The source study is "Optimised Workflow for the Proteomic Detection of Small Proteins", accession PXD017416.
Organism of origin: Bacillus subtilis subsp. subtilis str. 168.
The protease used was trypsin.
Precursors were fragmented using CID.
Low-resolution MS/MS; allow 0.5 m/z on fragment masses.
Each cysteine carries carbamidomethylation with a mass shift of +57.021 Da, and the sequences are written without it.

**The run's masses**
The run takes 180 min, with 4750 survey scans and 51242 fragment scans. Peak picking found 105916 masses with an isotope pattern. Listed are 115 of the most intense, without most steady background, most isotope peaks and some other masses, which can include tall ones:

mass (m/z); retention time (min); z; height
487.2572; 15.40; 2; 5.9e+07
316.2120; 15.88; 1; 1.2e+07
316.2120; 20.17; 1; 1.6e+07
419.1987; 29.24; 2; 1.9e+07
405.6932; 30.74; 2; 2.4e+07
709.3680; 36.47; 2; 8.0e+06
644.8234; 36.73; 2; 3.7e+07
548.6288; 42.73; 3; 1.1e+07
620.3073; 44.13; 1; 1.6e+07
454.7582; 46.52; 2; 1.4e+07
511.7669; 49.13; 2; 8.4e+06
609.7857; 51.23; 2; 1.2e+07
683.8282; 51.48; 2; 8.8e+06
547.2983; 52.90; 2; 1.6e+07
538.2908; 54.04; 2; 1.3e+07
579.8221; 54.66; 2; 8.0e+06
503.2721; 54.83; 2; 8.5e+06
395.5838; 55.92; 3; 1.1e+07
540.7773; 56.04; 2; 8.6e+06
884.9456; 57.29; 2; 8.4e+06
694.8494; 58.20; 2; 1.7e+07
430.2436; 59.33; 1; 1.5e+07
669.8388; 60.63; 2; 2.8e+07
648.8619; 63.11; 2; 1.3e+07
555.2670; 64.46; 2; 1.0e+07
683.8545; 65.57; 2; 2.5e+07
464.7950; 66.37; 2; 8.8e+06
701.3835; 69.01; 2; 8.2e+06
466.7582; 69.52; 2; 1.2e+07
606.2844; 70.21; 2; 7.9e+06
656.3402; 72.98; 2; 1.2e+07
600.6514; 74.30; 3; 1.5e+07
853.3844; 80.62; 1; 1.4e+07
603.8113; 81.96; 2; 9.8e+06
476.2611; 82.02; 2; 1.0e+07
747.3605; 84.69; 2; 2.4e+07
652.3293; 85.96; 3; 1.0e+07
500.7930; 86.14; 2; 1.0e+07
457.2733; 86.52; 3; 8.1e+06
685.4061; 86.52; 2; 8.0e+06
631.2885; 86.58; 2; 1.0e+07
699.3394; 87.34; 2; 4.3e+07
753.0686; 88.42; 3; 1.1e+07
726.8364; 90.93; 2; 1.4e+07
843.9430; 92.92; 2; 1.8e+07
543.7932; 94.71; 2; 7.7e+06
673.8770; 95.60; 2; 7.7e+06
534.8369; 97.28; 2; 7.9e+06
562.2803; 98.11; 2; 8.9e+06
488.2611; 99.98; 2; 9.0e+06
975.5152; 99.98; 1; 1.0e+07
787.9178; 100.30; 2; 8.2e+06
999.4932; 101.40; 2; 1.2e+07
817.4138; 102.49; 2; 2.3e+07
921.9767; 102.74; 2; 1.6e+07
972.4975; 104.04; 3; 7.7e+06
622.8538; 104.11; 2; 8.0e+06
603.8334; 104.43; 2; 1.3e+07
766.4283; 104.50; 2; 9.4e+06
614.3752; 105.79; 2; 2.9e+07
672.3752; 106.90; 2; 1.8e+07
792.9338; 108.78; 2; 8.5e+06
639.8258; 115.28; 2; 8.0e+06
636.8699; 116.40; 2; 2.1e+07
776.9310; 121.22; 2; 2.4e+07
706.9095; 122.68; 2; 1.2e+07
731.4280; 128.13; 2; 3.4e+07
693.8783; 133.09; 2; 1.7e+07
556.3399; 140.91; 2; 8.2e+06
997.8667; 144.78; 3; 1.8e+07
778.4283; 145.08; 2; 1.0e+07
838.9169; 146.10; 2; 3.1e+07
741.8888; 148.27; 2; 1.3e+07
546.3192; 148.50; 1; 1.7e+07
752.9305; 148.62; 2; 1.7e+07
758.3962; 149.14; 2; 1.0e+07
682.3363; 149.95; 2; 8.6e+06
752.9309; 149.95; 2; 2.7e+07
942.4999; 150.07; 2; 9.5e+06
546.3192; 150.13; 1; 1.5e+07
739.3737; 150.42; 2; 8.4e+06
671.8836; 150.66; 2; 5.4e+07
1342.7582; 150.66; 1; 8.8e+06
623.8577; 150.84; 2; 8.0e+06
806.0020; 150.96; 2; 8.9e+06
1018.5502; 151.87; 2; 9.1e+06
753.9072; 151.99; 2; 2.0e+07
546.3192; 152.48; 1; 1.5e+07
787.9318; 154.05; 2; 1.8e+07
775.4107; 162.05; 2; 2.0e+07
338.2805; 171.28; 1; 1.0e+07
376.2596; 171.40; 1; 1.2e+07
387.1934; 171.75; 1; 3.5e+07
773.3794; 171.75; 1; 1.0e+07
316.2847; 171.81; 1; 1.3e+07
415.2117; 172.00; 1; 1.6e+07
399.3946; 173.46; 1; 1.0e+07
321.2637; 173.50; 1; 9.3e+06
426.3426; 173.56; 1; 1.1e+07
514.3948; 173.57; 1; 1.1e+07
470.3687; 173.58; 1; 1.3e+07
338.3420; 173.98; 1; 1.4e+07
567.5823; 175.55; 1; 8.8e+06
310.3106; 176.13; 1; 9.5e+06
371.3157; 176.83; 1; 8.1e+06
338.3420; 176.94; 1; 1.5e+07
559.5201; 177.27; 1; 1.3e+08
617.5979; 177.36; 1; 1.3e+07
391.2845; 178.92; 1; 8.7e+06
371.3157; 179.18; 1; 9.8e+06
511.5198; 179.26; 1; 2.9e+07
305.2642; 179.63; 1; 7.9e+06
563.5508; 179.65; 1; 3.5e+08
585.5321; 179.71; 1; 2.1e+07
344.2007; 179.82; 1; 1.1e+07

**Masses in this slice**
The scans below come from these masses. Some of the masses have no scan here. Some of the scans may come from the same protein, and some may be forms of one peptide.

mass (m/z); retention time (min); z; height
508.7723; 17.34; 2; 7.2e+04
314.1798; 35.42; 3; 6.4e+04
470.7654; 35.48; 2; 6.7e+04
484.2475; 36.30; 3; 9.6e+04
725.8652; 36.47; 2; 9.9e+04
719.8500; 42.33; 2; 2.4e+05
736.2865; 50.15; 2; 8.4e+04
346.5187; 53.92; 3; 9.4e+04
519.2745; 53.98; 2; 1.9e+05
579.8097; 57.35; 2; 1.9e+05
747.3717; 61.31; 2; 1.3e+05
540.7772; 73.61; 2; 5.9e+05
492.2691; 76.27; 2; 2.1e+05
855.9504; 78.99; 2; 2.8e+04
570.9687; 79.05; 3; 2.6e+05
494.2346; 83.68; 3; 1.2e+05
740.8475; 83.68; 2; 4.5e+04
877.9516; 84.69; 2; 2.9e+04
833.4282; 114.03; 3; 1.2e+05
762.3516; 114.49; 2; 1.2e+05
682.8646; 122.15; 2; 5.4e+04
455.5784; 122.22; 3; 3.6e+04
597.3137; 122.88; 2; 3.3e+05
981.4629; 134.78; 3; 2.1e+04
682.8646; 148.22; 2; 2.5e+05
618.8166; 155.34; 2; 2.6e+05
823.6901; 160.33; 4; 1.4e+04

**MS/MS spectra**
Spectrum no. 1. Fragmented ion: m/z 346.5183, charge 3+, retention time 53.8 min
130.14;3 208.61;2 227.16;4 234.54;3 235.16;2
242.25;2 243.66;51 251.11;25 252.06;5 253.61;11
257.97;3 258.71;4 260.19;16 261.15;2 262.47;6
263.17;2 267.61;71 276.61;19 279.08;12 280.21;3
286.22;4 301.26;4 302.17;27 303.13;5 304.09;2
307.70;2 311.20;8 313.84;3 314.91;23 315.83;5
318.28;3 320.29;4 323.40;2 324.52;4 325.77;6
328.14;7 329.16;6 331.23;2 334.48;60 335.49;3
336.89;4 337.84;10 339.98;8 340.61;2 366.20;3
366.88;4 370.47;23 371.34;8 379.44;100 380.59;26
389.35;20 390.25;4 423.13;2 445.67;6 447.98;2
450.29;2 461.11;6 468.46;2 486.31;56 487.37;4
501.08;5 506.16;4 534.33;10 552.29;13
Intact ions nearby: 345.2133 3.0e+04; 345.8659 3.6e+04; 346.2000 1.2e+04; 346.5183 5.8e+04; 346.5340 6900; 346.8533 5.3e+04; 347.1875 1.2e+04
ID: EHVWPELK
Reliability: probable
Ions assigned: y(2) (260.19) | y(3) (389.35) | y(4) (486.31) | y(4)^2+ (243.66) | b(3) (366.20) | b(4) (552.29) | b(4)^2+ (276.61) | b(4)-H2O (534.33) | b(4)-H2O^2+ (267.61) | y(3) iso1 (390.25) | y(4) iso1 (487.37)

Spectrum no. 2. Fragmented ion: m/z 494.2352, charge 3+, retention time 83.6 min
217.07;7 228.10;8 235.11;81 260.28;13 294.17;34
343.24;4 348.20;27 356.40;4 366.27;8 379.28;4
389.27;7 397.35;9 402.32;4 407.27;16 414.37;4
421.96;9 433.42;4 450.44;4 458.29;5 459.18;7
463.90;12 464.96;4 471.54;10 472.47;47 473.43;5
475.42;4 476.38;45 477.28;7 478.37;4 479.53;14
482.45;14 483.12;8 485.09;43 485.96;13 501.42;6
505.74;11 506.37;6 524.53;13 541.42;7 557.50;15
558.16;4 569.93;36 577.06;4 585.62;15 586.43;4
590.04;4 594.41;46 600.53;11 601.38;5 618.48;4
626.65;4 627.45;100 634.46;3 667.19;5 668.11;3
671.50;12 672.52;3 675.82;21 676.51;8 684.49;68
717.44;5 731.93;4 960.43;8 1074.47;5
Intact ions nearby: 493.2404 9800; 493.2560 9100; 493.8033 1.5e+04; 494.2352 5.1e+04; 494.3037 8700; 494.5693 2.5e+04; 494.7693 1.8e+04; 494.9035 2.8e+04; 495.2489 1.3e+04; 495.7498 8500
ID: INDGAFSHVMDFK
Reliability: secure
Ions assigned: y(2) (294.17) | y(8)^2+ (505.74) | y(9)^2+ (541.42) | y(10)^2+ (569.93) | y(11)^2+ (627.45) | y(12)^2+ (684.49) | b(2) (228.10) | b(3) (343.24) | b(8)^2+ (421.96) | b(9)^2+ (471.54) | b(11)^2+ (594.41) | b(11)-H2O^2+ or b(11)-NH3^2+ (585.62)

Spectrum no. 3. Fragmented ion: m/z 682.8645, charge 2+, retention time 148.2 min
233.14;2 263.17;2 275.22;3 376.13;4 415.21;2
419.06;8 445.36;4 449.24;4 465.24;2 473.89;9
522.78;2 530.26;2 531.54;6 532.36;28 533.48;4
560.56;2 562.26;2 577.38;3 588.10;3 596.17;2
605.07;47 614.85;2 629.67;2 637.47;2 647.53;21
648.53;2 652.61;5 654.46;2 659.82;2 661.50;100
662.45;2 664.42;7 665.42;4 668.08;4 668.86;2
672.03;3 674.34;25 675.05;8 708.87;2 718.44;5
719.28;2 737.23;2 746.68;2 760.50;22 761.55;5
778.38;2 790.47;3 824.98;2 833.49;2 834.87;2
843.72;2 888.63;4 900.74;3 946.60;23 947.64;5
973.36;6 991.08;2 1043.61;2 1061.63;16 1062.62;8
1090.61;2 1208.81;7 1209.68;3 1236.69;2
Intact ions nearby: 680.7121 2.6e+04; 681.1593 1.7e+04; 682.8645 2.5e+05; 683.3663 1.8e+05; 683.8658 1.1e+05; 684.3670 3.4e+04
ID: (+43.01)-LFDWIDSAVKK
Reliability: probable
Ions assigned: y(2) (275.22) | y(4) (445.36) | y(5) (532.36) | y(6) (647.53) | y(7) (760.50) | y(8) (946.60) | y(8)^2+ (473.89) | y(9) (1061.63) | y(9)^2+ (531.54) | y(10) (1208.81) | y(10)^2+ (605.07) | b(5) (718.44) | b(6) (833.49) | b(9) (1090.61) | y(9)-H2O (1043.61) | a(4) (577.38) | y(5) iso1 (533.48) | y(6) iso1 (648.53) | b(5) iso1 (719.28) | y(7) iso1 (761.55) | y(8) iso1 (947.64) | y(10) iso1 (1209.68)

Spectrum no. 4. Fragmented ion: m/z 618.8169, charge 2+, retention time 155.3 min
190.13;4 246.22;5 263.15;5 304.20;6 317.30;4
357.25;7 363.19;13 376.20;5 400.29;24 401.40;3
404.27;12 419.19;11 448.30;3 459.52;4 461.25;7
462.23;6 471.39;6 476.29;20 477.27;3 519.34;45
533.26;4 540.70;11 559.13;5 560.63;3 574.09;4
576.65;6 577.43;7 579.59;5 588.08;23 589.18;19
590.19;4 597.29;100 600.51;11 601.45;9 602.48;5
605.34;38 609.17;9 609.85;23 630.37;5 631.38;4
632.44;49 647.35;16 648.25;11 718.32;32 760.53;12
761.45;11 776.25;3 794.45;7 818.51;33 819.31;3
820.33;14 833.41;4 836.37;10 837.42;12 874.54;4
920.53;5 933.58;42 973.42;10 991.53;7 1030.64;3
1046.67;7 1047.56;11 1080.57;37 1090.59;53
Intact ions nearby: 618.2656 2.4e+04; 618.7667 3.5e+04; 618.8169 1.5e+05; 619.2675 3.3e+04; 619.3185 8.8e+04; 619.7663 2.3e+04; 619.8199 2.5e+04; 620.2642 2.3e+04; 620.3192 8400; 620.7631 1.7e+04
Against scan 3, the neutral mass is about 128.10 Da lighter. Shared peaks include that scan's b(5), b(6) and b(9). Shifted by that mass: scan 3's y(4) to 317.30 (y(3) here), y(5) to 404.27 (y(4) here), y(6) to 519.34 (y(5) here), y(7) to 632.44 (y(6) here), y(8) to 818.51 (y(7) here).
ID: (+43.01)-LFDWIDSAVK
Reliability: probable
Ions assigned: y(2) (246.22) | y(3) (317.30) | y(4) (404.27) | y(5) (519.34) | y(6) (632.44) | y(7) (818.51) | y(8) (933.58) | y(9) (1080.57) | y(9)^2+ (540.70) | b(2) (304.20) | b(3) (419.19) | b(4) (605.34) | b(5) (718.32) | b(6) (833.41) | b(7) (920.53) | b(8) (991.53) | b(9) (1090.59) | b(8)-H2O (973.42) | a(4) (577.43) | prec-H2O^2+ (609.85) | y(7) iso1 (819.31)

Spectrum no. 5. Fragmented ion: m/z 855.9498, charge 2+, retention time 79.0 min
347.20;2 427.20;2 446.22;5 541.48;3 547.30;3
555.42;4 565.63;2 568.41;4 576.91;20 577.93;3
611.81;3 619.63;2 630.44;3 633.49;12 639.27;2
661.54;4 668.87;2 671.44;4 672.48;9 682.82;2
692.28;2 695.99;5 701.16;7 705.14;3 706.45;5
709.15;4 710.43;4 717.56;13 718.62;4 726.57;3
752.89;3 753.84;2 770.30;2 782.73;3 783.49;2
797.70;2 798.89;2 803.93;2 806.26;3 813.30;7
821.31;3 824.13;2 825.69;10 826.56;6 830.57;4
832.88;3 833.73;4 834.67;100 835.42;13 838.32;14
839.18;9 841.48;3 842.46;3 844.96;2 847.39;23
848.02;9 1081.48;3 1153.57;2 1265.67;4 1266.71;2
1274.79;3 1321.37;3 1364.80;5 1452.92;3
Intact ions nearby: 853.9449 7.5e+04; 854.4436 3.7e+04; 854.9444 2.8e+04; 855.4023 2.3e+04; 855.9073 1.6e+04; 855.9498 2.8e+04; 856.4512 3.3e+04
ID: (+43.01)-GPAHNREFEAIVSLK
Reliability: favoured
Ions assigned: y(3) (347.20) | y(4) (446.22) | y(6) (630.44) | b(9) (1081.48) | b(10)^2+ (576.91) | b(11) (1265.67) | b(11)^2+ (633.49) | b(12) (1364.80) | b(13)-H2O^2+ (717.56) | b(11) iso1 (1266.71)

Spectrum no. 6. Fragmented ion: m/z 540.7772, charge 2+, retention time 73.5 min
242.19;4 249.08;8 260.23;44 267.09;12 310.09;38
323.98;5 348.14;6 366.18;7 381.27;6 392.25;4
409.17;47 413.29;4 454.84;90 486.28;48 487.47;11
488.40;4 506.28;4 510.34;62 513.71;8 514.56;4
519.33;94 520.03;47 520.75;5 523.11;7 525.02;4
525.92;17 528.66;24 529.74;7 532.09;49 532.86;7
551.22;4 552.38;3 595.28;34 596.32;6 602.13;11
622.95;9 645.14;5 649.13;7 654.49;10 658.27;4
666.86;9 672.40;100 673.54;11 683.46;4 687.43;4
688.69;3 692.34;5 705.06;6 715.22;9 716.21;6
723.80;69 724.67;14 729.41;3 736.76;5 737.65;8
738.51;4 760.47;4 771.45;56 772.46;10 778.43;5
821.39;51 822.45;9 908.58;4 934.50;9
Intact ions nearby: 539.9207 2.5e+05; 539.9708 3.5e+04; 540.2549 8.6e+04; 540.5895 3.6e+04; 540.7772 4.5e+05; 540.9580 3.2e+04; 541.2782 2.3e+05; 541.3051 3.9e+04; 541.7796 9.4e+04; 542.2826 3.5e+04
Compared with scan 1, the neutral mass is about 43.01 Da heavier. Shared peaks include that scan's y(2) and y(4). Shifted by that mass: that scan's b(3) to 409.17, b(4) to 595.28.
ID: (+43.01)-EHVWPELK
Reliability: probable
Ions assigned: y(2) (260.23) | y(4) (486.28) | y(5) (672.40) | y(6) (771.45) | y(7) (908.58) | y(7)^2+ (454.84) | b(2) (310.09) | b(3) (409.17) | b(4) (595.28) | b(5) (692.34) | b(6) (821.39) | b(7) (934.50) | y(2)-H2O (242.19) | a(3) (381.27) | prec-H2O^2+ (532.09) | y(4) iso1 (487.47) | b(4) iso1 (596.32) | y(5) iso1 (673.54) | y(6) iso1 (772.46) | b(6) iso1 (822.45)

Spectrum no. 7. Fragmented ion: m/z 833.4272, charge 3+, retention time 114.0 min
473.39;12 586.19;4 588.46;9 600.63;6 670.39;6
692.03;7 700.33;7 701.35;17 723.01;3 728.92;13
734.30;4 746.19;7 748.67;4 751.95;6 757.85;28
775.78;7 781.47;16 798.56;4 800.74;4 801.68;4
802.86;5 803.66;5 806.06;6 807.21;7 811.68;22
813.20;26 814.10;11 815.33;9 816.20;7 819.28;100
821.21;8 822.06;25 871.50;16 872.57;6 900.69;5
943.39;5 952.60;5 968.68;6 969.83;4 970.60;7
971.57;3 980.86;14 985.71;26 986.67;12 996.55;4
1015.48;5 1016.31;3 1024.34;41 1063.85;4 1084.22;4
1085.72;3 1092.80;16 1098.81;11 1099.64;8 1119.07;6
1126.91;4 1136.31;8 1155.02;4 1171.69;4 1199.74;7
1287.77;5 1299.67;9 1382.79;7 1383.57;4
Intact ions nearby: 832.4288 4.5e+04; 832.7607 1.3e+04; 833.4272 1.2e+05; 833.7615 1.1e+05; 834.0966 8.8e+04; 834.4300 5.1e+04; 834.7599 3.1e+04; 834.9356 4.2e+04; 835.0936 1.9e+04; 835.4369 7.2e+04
ID: (+43.01)-LASHSCGTIEAETINGLIDLRGK
Reliability: probable
Ions assigned: y(4) (473.39) | y(5) (588.46) | y(8) (871.50) | y(9) (985.71) | y(10) (1098.81) | y(11) (1199.74) | y(11)^2+ (600.63) | y(17)^2+ (900.69) | y(18)^2+ (980.86) | y(19)^2+ (1024.34) | y(20)^2+ (1092.80) | y(20)^3+ (728.92) | y(21)^2+ (1136.31) | y(22)^2+ (1171.69) | y(22)^3+ (781.47) | b(9) (970.60) | b(12) (1299.67) | y(9)-NH3 (968.68) | b(9)-H2O (952.60) | y(21)^3+ or b(14)^2+ (757.85) | y(8) iso1 (872.57) | y(9)-NH3 iso1 (969.83) | y(9) iso1 (986.67)

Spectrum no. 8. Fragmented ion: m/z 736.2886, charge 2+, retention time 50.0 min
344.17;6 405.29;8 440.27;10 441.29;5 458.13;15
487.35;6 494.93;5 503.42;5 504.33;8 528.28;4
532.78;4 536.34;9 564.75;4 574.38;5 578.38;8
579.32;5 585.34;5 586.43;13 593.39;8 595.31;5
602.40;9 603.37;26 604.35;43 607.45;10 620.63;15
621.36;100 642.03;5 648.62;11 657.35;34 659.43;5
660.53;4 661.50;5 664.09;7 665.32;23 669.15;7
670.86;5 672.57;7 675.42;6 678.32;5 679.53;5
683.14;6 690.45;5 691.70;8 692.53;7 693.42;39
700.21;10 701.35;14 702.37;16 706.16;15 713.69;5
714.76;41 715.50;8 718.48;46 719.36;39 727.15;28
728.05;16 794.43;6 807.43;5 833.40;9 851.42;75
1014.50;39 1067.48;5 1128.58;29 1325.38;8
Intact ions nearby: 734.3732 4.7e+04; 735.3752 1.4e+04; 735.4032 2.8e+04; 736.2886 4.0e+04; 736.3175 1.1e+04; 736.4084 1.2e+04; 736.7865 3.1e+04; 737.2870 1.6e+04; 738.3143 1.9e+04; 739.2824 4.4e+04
ID: (+43.01)-DNANYGEEMEEK
Reliability: favoured
Ions assigned: y(3) (405.29) | y(4) (536.34) | y(5) (665.32) | y(6) (794.43) | y(7) (851.42) | y(8) (1014.50) | y(9) (1128.58) | y(9)^2+ (564.75) | y(11)^2+ (657.35) | b(3) (344.17) | b(4) (458.13) | b(5) (621.36) | b(6) (678.32) | b(7) (807.43) | b(9) (1067.48) | y(7)-H2O (833.40) | b(4)-H2O (440.27) | b(5)-H2O (603.37) | b(5)-NH3 (604.35) | a(5) (593.39) | prec-H2O^2+ (727.15)

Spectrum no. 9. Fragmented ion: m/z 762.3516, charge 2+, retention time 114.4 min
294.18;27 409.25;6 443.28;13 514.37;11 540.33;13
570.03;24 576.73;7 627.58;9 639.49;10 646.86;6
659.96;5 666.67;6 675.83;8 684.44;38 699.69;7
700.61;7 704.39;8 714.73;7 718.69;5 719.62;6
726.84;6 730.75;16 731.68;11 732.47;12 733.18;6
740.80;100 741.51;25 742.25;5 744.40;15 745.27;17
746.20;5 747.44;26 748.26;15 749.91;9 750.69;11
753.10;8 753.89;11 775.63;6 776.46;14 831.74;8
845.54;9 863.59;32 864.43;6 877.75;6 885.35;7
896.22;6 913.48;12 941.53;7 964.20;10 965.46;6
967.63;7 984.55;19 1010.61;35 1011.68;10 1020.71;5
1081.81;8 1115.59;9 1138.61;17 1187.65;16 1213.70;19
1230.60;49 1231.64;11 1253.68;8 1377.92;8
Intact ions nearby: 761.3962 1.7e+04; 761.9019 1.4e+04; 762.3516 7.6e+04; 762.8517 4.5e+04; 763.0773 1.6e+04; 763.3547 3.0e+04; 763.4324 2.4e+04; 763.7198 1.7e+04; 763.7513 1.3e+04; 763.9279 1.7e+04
Compared with scan 2, this peptide measures about 43.00 Da heavier. Shared peaks include scan 2's y(2), y(10)^2+, y(11)^2+ and y(12)^2+.
ID: (+43.01)-INDGAFSHVMDFK
Reliability: probable
Ions assigned: y(2) (294.18) | y(3) (409.25) | y(4) (540.33) | y(5) (639.49) | y(6) (776.46) | y(7) (863.59) | y(8) (1010.61) | y(10) (1138.61) | y(10)^2+ (570.03) | y(11) (1253.68) | y(11)^2+ (627.58) | y(12)^2+ (684.44) | b(4) (443.28) | b(5) (514.37) | b(8) (885.35) | b(9) (984.55) | b(10) (1115.59) | b(11) (1230.60) | y(7)-H2O (845.54) | b(9)-NH3 (967.63) | y(7) iso1 (864.43) | y(8) iso1 (1011.68) | b(11) iso1 (1231.64)

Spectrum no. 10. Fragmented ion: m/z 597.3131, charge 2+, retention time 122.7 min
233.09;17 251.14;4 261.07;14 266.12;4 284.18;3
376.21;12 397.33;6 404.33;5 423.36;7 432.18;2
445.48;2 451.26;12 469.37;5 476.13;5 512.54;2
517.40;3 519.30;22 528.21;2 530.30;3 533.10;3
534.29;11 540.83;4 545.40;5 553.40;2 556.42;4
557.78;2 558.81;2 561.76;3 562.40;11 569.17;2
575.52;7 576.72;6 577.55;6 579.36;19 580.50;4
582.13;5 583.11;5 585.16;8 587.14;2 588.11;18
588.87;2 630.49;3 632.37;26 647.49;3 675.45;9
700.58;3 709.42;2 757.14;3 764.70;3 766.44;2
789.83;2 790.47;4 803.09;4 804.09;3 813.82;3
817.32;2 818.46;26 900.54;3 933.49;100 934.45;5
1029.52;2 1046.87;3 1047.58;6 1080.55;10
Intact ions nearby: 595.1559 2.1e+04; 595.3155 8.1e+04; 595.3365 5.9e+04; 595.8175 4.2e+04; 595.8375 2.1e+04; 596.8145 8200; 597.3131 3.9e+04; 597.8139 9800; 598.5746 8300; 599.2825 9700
Compared with scan 4, this peptide measures about 43.01 Da lighter. Shared peaks include scan 4's y(4), y(5), y(6), y(7), y(8), y(9) and y(9)^2+. Moved by the same mass: that scan's b(2) to 261.07, b(3) to 376.21, b(4) to 562.40, b(5) to 675.45, b(6) to 790.47.
ID: LFDWIDSAVK
Reliability: secure
Ions assigned: y(4) (404.33) | y(5) (519.30) | y(6) (632.37) | y(7) (818.46) | y(8) (933.49) | y(9) (1080.55) | y(9)^2+ (540.83) | b(2) (261.07) | b(3) (376.21) | b(4) (562.40) | b(5) (675.45) | b(6) (790.47) | b(9) (1047.58) | b(9)-H2O (1029.52) | a(2) (233.09) | a(4) (534.29) | prec-H2O^2+ (588.11) | y(8) iso1 (934.45)

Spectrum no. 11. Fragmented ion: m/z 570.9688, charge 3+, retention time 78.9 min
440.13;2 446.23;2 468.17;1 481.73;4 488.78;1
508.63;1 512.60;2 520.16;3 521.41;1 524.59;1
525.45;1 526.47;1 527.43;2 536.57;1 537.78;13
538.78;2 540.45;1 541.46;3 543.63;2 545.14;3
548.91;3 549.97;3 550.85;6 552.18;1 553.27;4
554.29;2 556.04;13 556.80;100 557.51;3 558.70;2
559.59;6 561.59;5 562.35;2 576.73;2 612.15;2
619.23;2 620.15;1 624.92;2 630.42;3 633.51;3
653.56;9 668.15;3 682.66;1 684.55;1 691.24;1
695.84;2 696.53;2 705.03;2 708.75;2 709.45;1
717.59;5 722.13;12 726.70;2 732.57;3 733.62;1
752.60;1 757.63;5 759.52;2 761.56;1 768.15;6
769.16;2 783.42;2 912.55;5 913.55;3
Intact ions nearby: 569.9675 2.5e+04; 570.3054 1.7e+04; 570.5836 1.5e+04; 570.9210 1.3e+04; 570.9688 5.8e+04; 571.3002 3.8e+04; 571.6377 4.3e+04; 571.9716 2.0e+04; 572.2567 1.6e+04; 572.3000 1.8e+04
ID: (+43.01)-GPAHNREFEAIVSLK
Reliability: favoured
Ions assigned: y(4) (446.23) | y(6) (630.42) | y(7) (759.52) | y(11)^2+ (653.56) | y(12)^2+ (722.13) | y(13)^2+ (757.63) | y(14)^3+ (537.78) | b(5) (520.16) | b(10)^2+ (576.73)

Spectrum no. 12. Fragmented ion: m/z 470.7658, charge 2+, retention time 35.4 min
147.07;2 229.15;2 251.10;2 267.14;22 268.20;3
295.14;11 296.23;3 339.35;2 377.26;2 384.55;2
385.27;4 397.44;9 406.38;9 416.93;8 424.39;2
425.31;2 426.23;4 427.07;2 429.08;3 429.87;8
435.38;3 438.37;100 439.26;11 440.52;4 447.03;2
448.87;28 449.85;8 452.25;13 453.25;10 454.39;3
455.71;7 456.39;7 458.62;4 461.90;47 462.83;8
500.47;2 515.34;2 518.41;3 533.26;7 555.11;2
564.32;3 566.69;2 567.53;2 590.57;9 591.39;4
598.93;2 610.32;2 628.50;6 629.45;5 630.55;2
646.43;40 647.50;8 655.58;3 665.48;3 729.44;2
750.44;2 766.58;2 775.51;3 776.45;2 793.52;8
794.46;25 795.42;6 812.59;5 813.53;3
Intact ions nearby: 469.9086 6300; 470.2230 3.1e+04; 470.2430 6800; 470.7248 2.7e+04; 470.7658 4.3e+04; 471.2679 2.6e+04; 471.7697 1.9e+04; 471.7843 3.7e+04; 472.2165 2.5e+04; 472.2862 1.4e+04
ID: FFIRTEK
Reliability: secure
Ions assigned: y(1) (147.07) | y(3) (377.26) | y(4) (533.26) | y(5) (646.43) | y(6) (793.52) | y(6)^2+ (397.44) | b(2) (295.14) | b(4) (564.32) | b(5) (665.48) | b(6) (794.46) | y(4)-H2O (515.34) | y(5)-H2O (628.50) | y(6)-H2O (775.51) | a(2) (267.14) | prec-H2O^2+ (461.90) | b(6) iso1 (795.42)

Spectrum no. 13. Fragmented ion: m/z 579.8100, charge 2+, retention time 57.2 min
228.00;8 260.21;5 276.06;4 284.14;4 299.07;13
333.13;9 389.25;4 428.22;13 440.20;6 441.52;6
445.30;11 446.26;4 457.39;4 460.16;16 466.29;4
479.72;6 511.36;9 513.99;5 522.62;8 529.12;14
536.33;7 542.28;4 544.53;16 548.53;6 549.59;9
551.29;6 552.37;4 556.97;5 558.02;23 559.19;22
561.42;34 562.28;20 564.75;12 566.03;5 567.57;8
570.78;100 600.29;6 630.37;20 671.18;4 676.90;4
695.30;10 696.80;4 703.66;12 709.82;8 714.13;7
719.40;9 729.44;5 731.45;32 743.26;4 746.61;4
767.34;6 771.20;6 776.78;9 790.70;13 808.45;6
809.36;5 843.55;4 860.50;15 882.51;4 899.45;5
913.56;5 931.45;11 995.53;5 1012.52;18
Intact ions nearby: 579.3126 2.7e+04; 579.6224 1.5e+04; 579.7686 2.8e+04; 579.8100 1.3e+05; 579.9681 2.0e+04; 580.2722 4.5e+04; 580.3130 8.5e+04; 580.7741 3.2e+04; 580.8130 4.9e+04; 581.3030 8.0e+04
ID: (+43.01)-AIAETANGQIK
Reliability: probable
Ions assigned: y(2) (260.21) | y(4) (445.30) | y(6) (630.37) | y(7) (731.45) | y(8) (860.50) | y(9) (931.45) | y(9)^2+ (466.29) | b(2) (228.00) | b(3) (299.07) | b(4) (428.22) | b(6) (600.29) | b(9) (899.45) | b(10) (1012.52) | y(5)-NH3 (542.28) | y(9)-H2O (913.56) | b(10)-NH3 (995.53) | prec-H2O^2+ (570.78) | y(4) iso1 (446.26)

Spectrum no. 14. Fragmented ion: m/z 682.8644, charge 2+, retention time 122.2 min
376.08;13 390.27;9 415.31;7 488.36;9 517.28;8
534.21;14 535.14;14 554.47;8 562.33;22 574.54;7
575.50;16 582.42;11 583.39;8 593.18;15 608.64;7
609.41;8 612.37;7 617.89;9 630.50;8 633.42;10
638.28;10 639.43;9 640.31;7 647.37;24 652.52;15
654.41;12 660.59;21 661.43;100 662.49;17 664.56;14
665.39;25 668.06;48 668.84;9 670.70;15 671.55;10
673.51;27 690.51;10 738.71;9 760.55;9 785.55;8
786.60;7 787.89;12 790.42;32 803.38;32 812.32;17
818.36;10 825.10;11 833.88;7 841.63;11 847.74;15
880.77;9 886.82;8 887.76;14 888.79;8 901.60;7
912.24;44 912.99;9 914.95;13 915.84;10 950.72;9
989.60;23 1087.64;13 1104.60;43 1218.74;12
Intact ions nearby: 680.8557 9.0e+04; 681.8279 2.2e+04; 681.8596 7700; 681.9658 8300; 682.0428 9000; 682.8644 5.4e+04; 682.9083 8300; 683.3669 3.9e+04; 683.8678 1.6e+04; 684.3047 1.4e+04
Compared with scan 10, the neutral mass is about 171.10 Da heavier. Shared peaks include scan 10's b(4) and b(6). Moved by the same mass: that scan's b(9) to 1218.74 (b(10) here), y(4) to 575.50 (y(5) here), y(5) to 690.51 (y(6) here), y(6) to 803.38 (y(7) here), y(7) to 989.60 (y(8) here).
ID: LFDWIDSAVK(+43.01)K
Reliability: probable
Ions assigned: y(4) (488.36) | y(5) (575.50) | y(6) (690.51) | y(7) (803.38) | y(8) (989.60) | y(9) (1104.60) | b(4) (562.33) | b(6) (790.42) | b(10) (1218.74) | a(5) (647.37)

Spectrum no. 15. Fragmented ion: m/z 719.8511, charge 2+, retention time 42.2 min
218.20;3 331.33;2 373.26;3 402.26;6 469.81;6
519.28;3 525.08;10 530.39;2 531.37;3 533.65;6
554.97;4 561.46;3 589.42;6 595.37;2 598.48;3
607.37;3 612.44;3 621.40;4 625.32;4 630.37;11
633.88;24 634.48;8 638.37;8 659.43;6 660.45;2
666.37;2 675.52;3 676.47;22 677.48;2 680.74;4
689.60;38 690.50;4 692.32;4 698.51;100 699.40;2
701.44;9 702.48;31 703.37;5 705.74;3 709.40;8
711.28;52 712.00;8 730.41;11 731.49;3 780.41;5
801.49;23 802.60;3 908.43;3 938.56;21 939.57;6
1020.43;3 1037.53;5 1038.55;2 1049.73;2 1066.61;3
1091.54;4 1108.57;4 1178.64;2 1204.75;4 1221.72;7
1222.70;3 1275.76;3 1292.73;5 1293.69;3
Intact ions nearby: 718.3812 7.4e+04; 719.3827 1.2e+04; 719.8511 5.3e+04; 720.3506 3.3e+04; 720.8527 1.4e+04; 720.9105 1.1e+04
ID: (+43.01)-EAEQHAAQEALAK
Reliability: probable
Ions assigned: y(2) (218.20) | y(3) (331.33) | y(4) (402.26) | y(5) (531.37) | y(6) (659.43) | y(7) (730.41) | y(8) (801.49) | y(9) (938.56) | y(9)^2+ (469.81) | y(10) (1066.61) | y(11)^2+ (598.48) | y(12)^2+ (633.88) | b(3) (373.26) | b(5) (638.37) | b(6) (709.40) | b(7) (780.41) | b(8) (908.43) | b(9) (1037.53) | b(10) (1108.57) | b(11) (1221.72) | b(12) (1292.73) | y(10)-H2O^2+ (525.08) | y(11)-NH3 (1178.64) | b(5)-NH3 (621.40) | b(6)-NH3 (692.32) | b(9)-NH3 (1020.43) | b(10)-NH3 (1091.54) | b(12)-NH3 (1275.76) | prec-H2O^2+ (711.28) | y(6) iso1 (660.45) | y(7) iso1 (731.49) | y(8) iso1 (802.60) | y(9) iso1 (939.57) | b(9) iso1 (1038.55) | b(11) iso1 (1222.70) | b(12) iso1 (1293.69)

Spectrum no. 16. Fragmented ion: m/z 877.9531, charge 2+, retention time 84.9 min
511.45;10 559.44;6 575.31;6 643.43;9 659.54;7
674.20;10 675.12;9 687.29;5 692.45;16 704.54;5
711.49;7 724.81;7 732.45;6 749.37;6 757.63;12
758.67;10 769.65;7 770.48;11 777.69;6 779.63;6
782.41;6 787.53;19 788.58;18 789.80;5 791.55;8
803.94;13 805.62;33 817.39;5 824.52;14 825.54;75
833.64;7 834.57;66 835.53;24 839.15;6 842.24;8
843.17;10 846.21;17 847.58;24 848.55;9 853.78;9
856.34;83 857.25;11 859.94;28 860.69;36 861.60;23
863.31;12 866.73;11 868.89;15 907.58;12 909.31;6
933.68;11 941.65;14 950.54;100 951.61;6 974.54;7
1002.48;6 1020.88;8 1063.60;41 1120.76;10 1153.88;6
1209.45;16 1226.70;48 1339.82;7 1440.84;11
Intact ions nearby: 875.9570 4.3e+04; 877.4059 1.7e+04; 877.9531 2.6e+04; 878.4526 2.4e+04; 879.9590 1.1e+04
ID: TNVTLYIPQK(+43.01)EYDK
Reliability: favoured
Other candidates: TNVTLYIPQKEYDK(+43.01), outside chance
Ions assigned, taking the likeliest candidate: y(7) (950.54) | y(8) (1063.60) | y(9) (1226.70) | y(10) (1339.82) | y(11) (1440.84) | y(12)^2+ (770.48) | b(6) (692.45) | b(7) (805.62) | b(5)-H2O (511.45) | b(7)-H2O (787.53) | prec-H2O^2+ (868.89) | y(7) iso1 (951.61)

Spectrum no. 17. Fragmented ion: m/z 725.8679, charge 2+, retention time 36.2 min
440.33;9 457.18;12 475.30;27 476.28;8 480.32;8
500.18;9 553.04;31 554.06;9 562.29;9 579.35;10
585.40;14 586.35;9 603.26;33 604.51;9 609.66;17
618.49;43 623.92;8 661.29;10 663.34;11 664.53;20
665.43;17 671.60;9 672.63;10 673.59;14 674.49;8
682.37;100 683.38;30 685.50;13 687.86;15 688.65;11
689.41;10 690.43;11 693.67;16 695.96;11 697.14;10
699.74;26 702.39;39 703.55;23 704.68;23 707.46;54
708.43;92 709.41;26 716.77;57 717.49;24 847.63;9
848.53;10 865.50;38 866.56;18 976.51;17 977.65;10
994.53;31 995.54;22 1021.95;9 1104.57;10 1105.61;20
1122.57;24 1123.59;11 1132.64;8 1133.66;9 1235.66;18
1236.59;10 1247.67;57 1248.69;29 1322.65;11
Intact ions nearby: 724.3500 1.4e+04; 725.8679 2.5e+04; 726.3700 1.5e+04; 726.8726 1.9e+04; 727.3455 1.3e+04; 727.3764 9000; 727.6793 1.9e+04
ID: SQLQEYVQRDGK
Reliability: secure
Ions assigned: y(4) (475.30) | y(5) (603.26) | y(6) (702.39) | y(7) (865.50) | y(8) (994.53) | y(9) (1122.57) | y(10) (1235.66) | y(10)^2+ (618.49) | y(11)^2+ (682.37) | b(4) (457.18) | b(7) (848.53) | b(8) (976.51) | b(9) (1132.64) | b(10) (1247.67) | b(4)-NH3 (440.33) | y(9)-H2O or a(9) (1104.57) | prec-H2O^2+ (716.77) | y(4) iso1 (476.28) | y(6) iso1 (703.55) | y(7) iso1 (866.56) | b(8) iso1 (977.65) | y(8) iso1 (995.54) | y(9) iso1 (1123.59) | y(10) iso1 (1236.59) | b(10) iso1 (1248.69)

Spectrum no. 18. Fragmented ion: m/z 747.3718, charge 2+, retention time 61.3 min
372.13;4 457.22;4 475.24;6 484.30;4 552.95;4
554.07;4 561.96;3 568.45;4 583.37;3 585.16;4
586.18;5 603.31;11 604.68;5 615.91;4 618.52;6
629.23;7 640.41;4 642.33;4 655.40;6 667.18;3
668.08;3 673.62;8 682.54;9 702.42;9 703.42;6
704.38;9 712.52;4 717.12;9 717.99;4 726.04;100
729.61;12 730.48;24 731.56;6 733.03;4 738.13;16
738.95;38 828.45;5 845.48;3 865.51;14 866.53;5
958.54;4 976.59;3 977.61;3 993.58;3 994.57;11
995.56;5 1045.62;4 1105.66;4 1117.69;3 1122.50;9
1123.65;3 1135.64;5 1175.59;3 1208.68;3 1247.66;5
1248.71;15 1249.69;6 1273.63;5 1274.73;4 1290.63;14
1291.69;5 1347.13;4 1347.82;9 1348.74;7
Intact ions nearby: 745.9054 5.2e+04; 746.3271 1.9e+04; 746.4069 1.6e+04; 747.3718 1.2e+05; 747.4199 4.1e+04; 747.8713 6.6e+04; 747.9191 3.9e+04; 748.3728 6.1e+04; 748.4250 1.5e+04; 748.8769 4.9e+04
Compared with scan 17, the neutral mass is about 43.01 Da heavier. The peaks in common include scan 17's y(4), y(5), y(6), y(7), y(8), y(9) and y(11)^2+. Shifted by that mass: that scan's b(9) to 1175.59, b(10) to 1290.63.
ID: (+43.01)-SQLQEYVQRDGK
Reliability: probable
Ions assigned: y(4) (475.24) | y(5) (603.31) | y(6) (702.42) | y(7) (865.51) | y(8) (994.57) | y(9) (1122.50) | y(11)^2+ (682.54) | b(3) (372.13) | b(5) (629.23) | b(9) (1175.59) | b(10) (1290.63) | b(11) (1347.82) | y(4)-H2O (457.22) | y(8)-H2O (976.59) | b(10)-NH3 (1273.63) | y(7) iso1 (866.53) | y(8) iso1 (995.56) | y(9) iso1 (1123.65) | b(10)-NH3 iso1 (1274.73) | b(10) iso1 (1291.69) | b(11) iso1 (1348.74)

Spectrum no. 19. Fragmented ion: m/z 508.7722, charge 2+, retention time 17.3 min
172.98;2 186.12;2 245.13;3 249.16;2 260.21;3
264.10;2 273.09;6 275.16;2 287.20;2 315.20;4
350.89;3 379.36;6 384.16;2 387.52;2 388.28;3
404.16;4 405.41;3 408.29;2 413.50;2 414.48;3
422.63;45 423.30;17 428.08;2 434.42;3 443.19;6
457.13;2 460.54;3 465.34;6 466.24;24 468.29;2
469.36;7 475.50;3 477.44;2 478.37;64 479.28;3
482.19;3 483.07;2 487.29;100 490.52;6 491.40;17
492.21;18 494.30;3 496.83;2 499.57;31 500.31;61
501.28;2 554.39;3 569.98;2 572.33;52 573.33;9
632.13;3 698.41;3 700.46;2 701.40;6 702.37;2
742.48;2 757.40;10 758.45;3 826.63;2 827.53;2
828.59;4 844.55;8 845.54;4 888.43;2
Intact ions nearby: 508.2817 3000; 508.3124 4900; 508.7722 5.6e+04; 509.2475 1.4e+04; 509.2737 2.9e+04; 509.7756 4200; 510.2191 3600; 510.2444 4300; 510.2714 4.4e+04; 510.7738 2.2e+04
ID: (+43.01)-ESGKPSLGAK
Reliability: probable
Ions assigned: y(3) (275.16) | y(4) (388.28) | y(6) (572.33) | y(7) (700.46) | y(8) (757.40) | y(9) (844.55) | y(9)^2+ (422.63) | b(1) (172.98) | b(2) (260.21) | y(6)-H2O (554.39) | y(9)-NH3 (827.53) | prec-H2O^2+ (499.57) | y(6) iso1 (573.33) | y(8) iso1 (758.45) | y(9) iso1 (845.54)

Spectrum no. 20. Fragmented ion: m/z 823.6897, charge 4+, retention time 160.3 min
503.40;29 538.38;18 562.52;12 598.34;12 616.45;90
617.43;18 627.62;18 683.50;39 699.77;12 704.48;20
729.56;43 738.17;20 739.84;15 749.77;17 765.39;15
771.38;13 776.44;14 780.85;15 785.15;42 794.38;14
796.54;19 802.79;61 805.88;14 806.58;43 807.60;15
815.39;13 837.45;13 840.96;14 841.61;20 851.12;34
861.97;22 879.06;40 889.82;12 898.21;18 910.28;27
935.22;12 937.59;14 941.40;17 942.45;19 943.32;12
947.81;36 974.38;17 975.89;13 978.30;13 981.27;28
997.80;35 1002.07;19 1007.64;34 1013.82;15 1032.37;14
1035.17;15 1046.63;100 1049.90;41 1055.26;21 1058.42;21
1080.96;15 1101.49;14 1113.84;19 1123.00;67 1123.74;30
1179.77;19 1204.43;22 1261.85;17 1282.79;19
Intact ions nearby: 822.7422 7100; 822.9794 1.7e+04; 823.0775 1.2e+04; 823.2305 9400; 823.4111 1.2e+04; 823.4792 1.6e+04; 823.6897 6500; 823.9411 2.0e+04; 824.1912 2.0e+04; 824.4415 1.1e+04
ID: not identified

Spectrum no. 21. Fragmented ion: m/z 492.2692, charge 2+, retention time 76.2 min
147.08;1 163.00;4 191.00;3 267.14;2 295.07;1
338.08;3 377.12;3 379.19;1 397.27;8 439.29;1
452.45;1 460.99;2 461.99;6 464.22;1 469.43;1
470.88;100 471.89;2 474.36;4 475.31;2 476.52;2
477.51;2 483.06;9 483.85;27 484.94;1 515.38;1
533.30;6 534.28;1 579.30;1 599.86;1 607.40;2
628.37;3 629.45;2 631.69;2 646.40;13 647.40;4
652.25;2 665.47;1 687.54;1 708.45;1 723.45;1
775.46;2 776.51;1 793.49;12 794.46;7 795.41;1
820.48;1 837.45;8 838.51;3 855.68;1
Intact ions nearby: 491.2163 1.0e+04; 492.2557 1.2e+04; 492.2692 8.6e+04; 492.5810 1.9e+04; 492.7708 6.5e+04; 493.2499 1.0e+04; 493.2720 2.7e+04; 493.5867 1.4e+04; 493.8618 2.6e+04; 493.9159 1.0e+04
Against scan 12, this peptide measures about 43.01 Da heavier. The peaks in common include that scan's y(3), y(4), y(5), y(6) and y(6)^2+. Moved by the same mass: that scan's b(2) to 338.08, b(4) to 607.40, b(6) to 837.45.
ID: (+43.01)-FFIRTEK
Reliability: probable
Ions assigned: y(3) (377.12) | y(4) (533.30) | y(5) (646.40) | y(6) (793.49) | y(6)^2+ (397.27) | b(1) (191.00) | b(2) (338.08) | b(4) (607.40) | b(6) (837.45) | y(5)-H2O (628.37) | a(1) (163.00) | prec-H2O^2+ (483.06) | y(4) iso1 (534.28) | y(5) iso1 (647.40) | y(6) iso1 (794.46) | b(6) iso1 (838.51)

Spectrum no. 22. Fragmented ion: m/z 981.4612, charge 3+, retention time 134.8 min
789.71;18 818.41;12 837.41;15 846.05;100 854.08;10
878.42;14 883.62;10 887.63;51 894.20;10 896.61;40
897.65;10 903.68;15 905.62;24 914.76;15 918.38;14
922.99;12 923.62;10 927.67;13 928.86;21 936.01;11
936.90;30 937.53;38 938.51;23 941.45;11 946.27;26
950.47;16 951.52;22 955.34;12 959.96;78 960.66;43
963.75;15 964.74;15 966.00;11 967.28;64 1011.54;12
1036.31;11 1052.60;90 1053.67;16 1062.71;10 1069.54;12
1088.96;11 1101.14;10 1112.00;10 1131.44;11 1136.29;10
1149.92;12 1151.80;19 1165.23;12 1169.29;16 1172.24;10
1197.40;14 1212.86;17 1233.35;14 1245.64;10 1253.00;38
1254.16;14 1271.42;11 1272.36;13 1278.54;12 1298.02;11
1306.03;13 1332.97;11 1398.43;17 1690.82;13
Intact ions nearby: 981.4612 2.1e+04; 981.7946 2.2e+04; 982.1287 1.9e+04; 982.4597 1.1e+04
ID: unassigned

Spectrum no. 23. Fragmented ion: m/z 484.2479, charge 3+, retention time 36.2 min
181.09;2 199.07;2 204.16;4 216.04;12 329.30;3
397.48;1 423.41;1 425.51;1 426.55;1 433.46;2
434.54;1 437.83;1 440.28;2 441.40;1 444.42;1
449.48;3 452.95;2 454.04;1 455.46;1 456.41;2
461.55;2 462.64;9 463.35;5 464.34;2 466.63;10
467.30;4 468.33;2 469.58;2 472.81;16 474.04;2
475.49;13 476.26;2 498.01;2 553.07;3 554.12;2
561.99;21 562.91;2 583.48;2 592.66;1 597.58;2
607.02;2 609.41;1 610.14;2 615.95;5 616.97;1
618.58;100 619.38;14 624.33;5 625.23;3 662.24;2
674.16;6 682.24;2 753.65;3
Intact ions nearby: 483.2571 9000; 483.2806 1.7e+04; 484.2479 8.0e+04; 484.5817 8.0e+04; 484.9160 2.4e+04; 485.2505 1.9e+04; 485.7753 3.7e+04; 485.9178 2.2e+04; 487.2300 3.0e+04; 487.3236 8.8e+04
ID: SQLQEYVQRDGK
Reliability: secure
Ions assigned: y(2) (204.16) | y(4) (475.49) | y(7)^2+ (433.46) | y(9)^2+ (561.99) | y(10)^2+ (618.58) | b(2) (216.04) | b(3) (329.30) | b(10)^2+ (624.33) | b(4)-NH3 (440.28)

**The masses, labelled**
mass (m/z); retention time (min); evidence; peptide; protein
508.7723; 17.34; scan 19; (+43.01)-ESGKPSLGAK; yvlB
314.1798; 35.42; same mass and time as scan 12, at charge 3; FFIRTEK; yvlB
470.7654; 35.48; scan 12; FFIRTEK; yvlB
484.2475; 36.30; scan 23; SQLQEYVQRDGK; rnc
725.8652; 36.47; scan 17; SQLQEYVQRDGK; rnc
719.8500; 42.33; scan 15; (+43.01)-EAEQHAAQEALAK; rnc
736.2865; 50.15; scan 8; (+43.01)-DNANYGEEMEEK (uncertain); yjbL, if the peptide is right
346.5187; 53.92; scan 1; EHVWPELK; yjbL
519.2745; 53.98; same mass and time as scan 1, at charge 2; EHVWPELK; yjbL
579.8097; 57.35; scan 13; (+43.01)-AIAETANGQIK; yvlB
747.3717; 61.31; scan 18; (+43.01)-SQLQEYVQRDGK; rnc
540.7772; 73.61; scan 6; (+43.01)-EHVWPELK; yjbL
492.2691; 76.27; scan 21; (+43.01)-FFIRTEK; yvlB
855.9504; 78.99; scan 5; (+43.01)-GPAHNREFEAIVSLK (uncertain); rnc, if the peptide is right
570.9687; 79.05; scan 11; (+43.01)-GPAHNREFEAIVSLK (uncertain); rnc, if the peptide is right
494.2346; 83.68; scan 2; INDGAFSHVMDFK; rnc
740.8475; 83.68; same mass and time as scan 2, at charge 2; INDGAFSHVMDFK; rnc
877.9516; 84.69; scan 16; TNVTLYIPQK(+43.01)EYDK (site uncertain); yvlB
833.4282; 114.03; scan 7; (+43.01)-LASHSCGTIEAETINGLIDLRGK; yvlB
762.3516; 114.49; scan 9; (+43.01)-INDGAFSHVMDFK; rnc
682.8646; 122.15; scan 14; LFDWIDSAVK(+43.01)K; yvlB
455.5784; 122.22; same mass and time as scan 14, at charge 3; LFDWIDSAVK(+43.01)K; yvlB
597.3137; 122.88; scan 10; LFDWIDSAVK; yvlB
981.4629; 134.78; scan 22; unknown; -
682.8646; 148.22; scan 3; (+43.01)-LFDWIDSAVKK; yvlB
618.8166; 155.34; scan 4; (+43.01)-LFDWIDSAVK; yvlB
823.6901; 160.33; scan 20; unknown; -

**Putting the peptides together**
- Scans 2, 9, 15, 17, 18 and 23: 3 peptides of Ribonuclease 3 (rnc, P51833). These scans cover residues 165-189 and 229-241 of its 249 residues. Scans 5 and 11 may belong here too.
- Scans 3, 4, 7, 10, 12, 13, 14, 16, 19 and 21: 7 peptides of Uncharacterized protein YvlB (yvlB, O34628). These scans cover residues 60-80, 163-169, 174-187 and 226-259 of its 365 residues.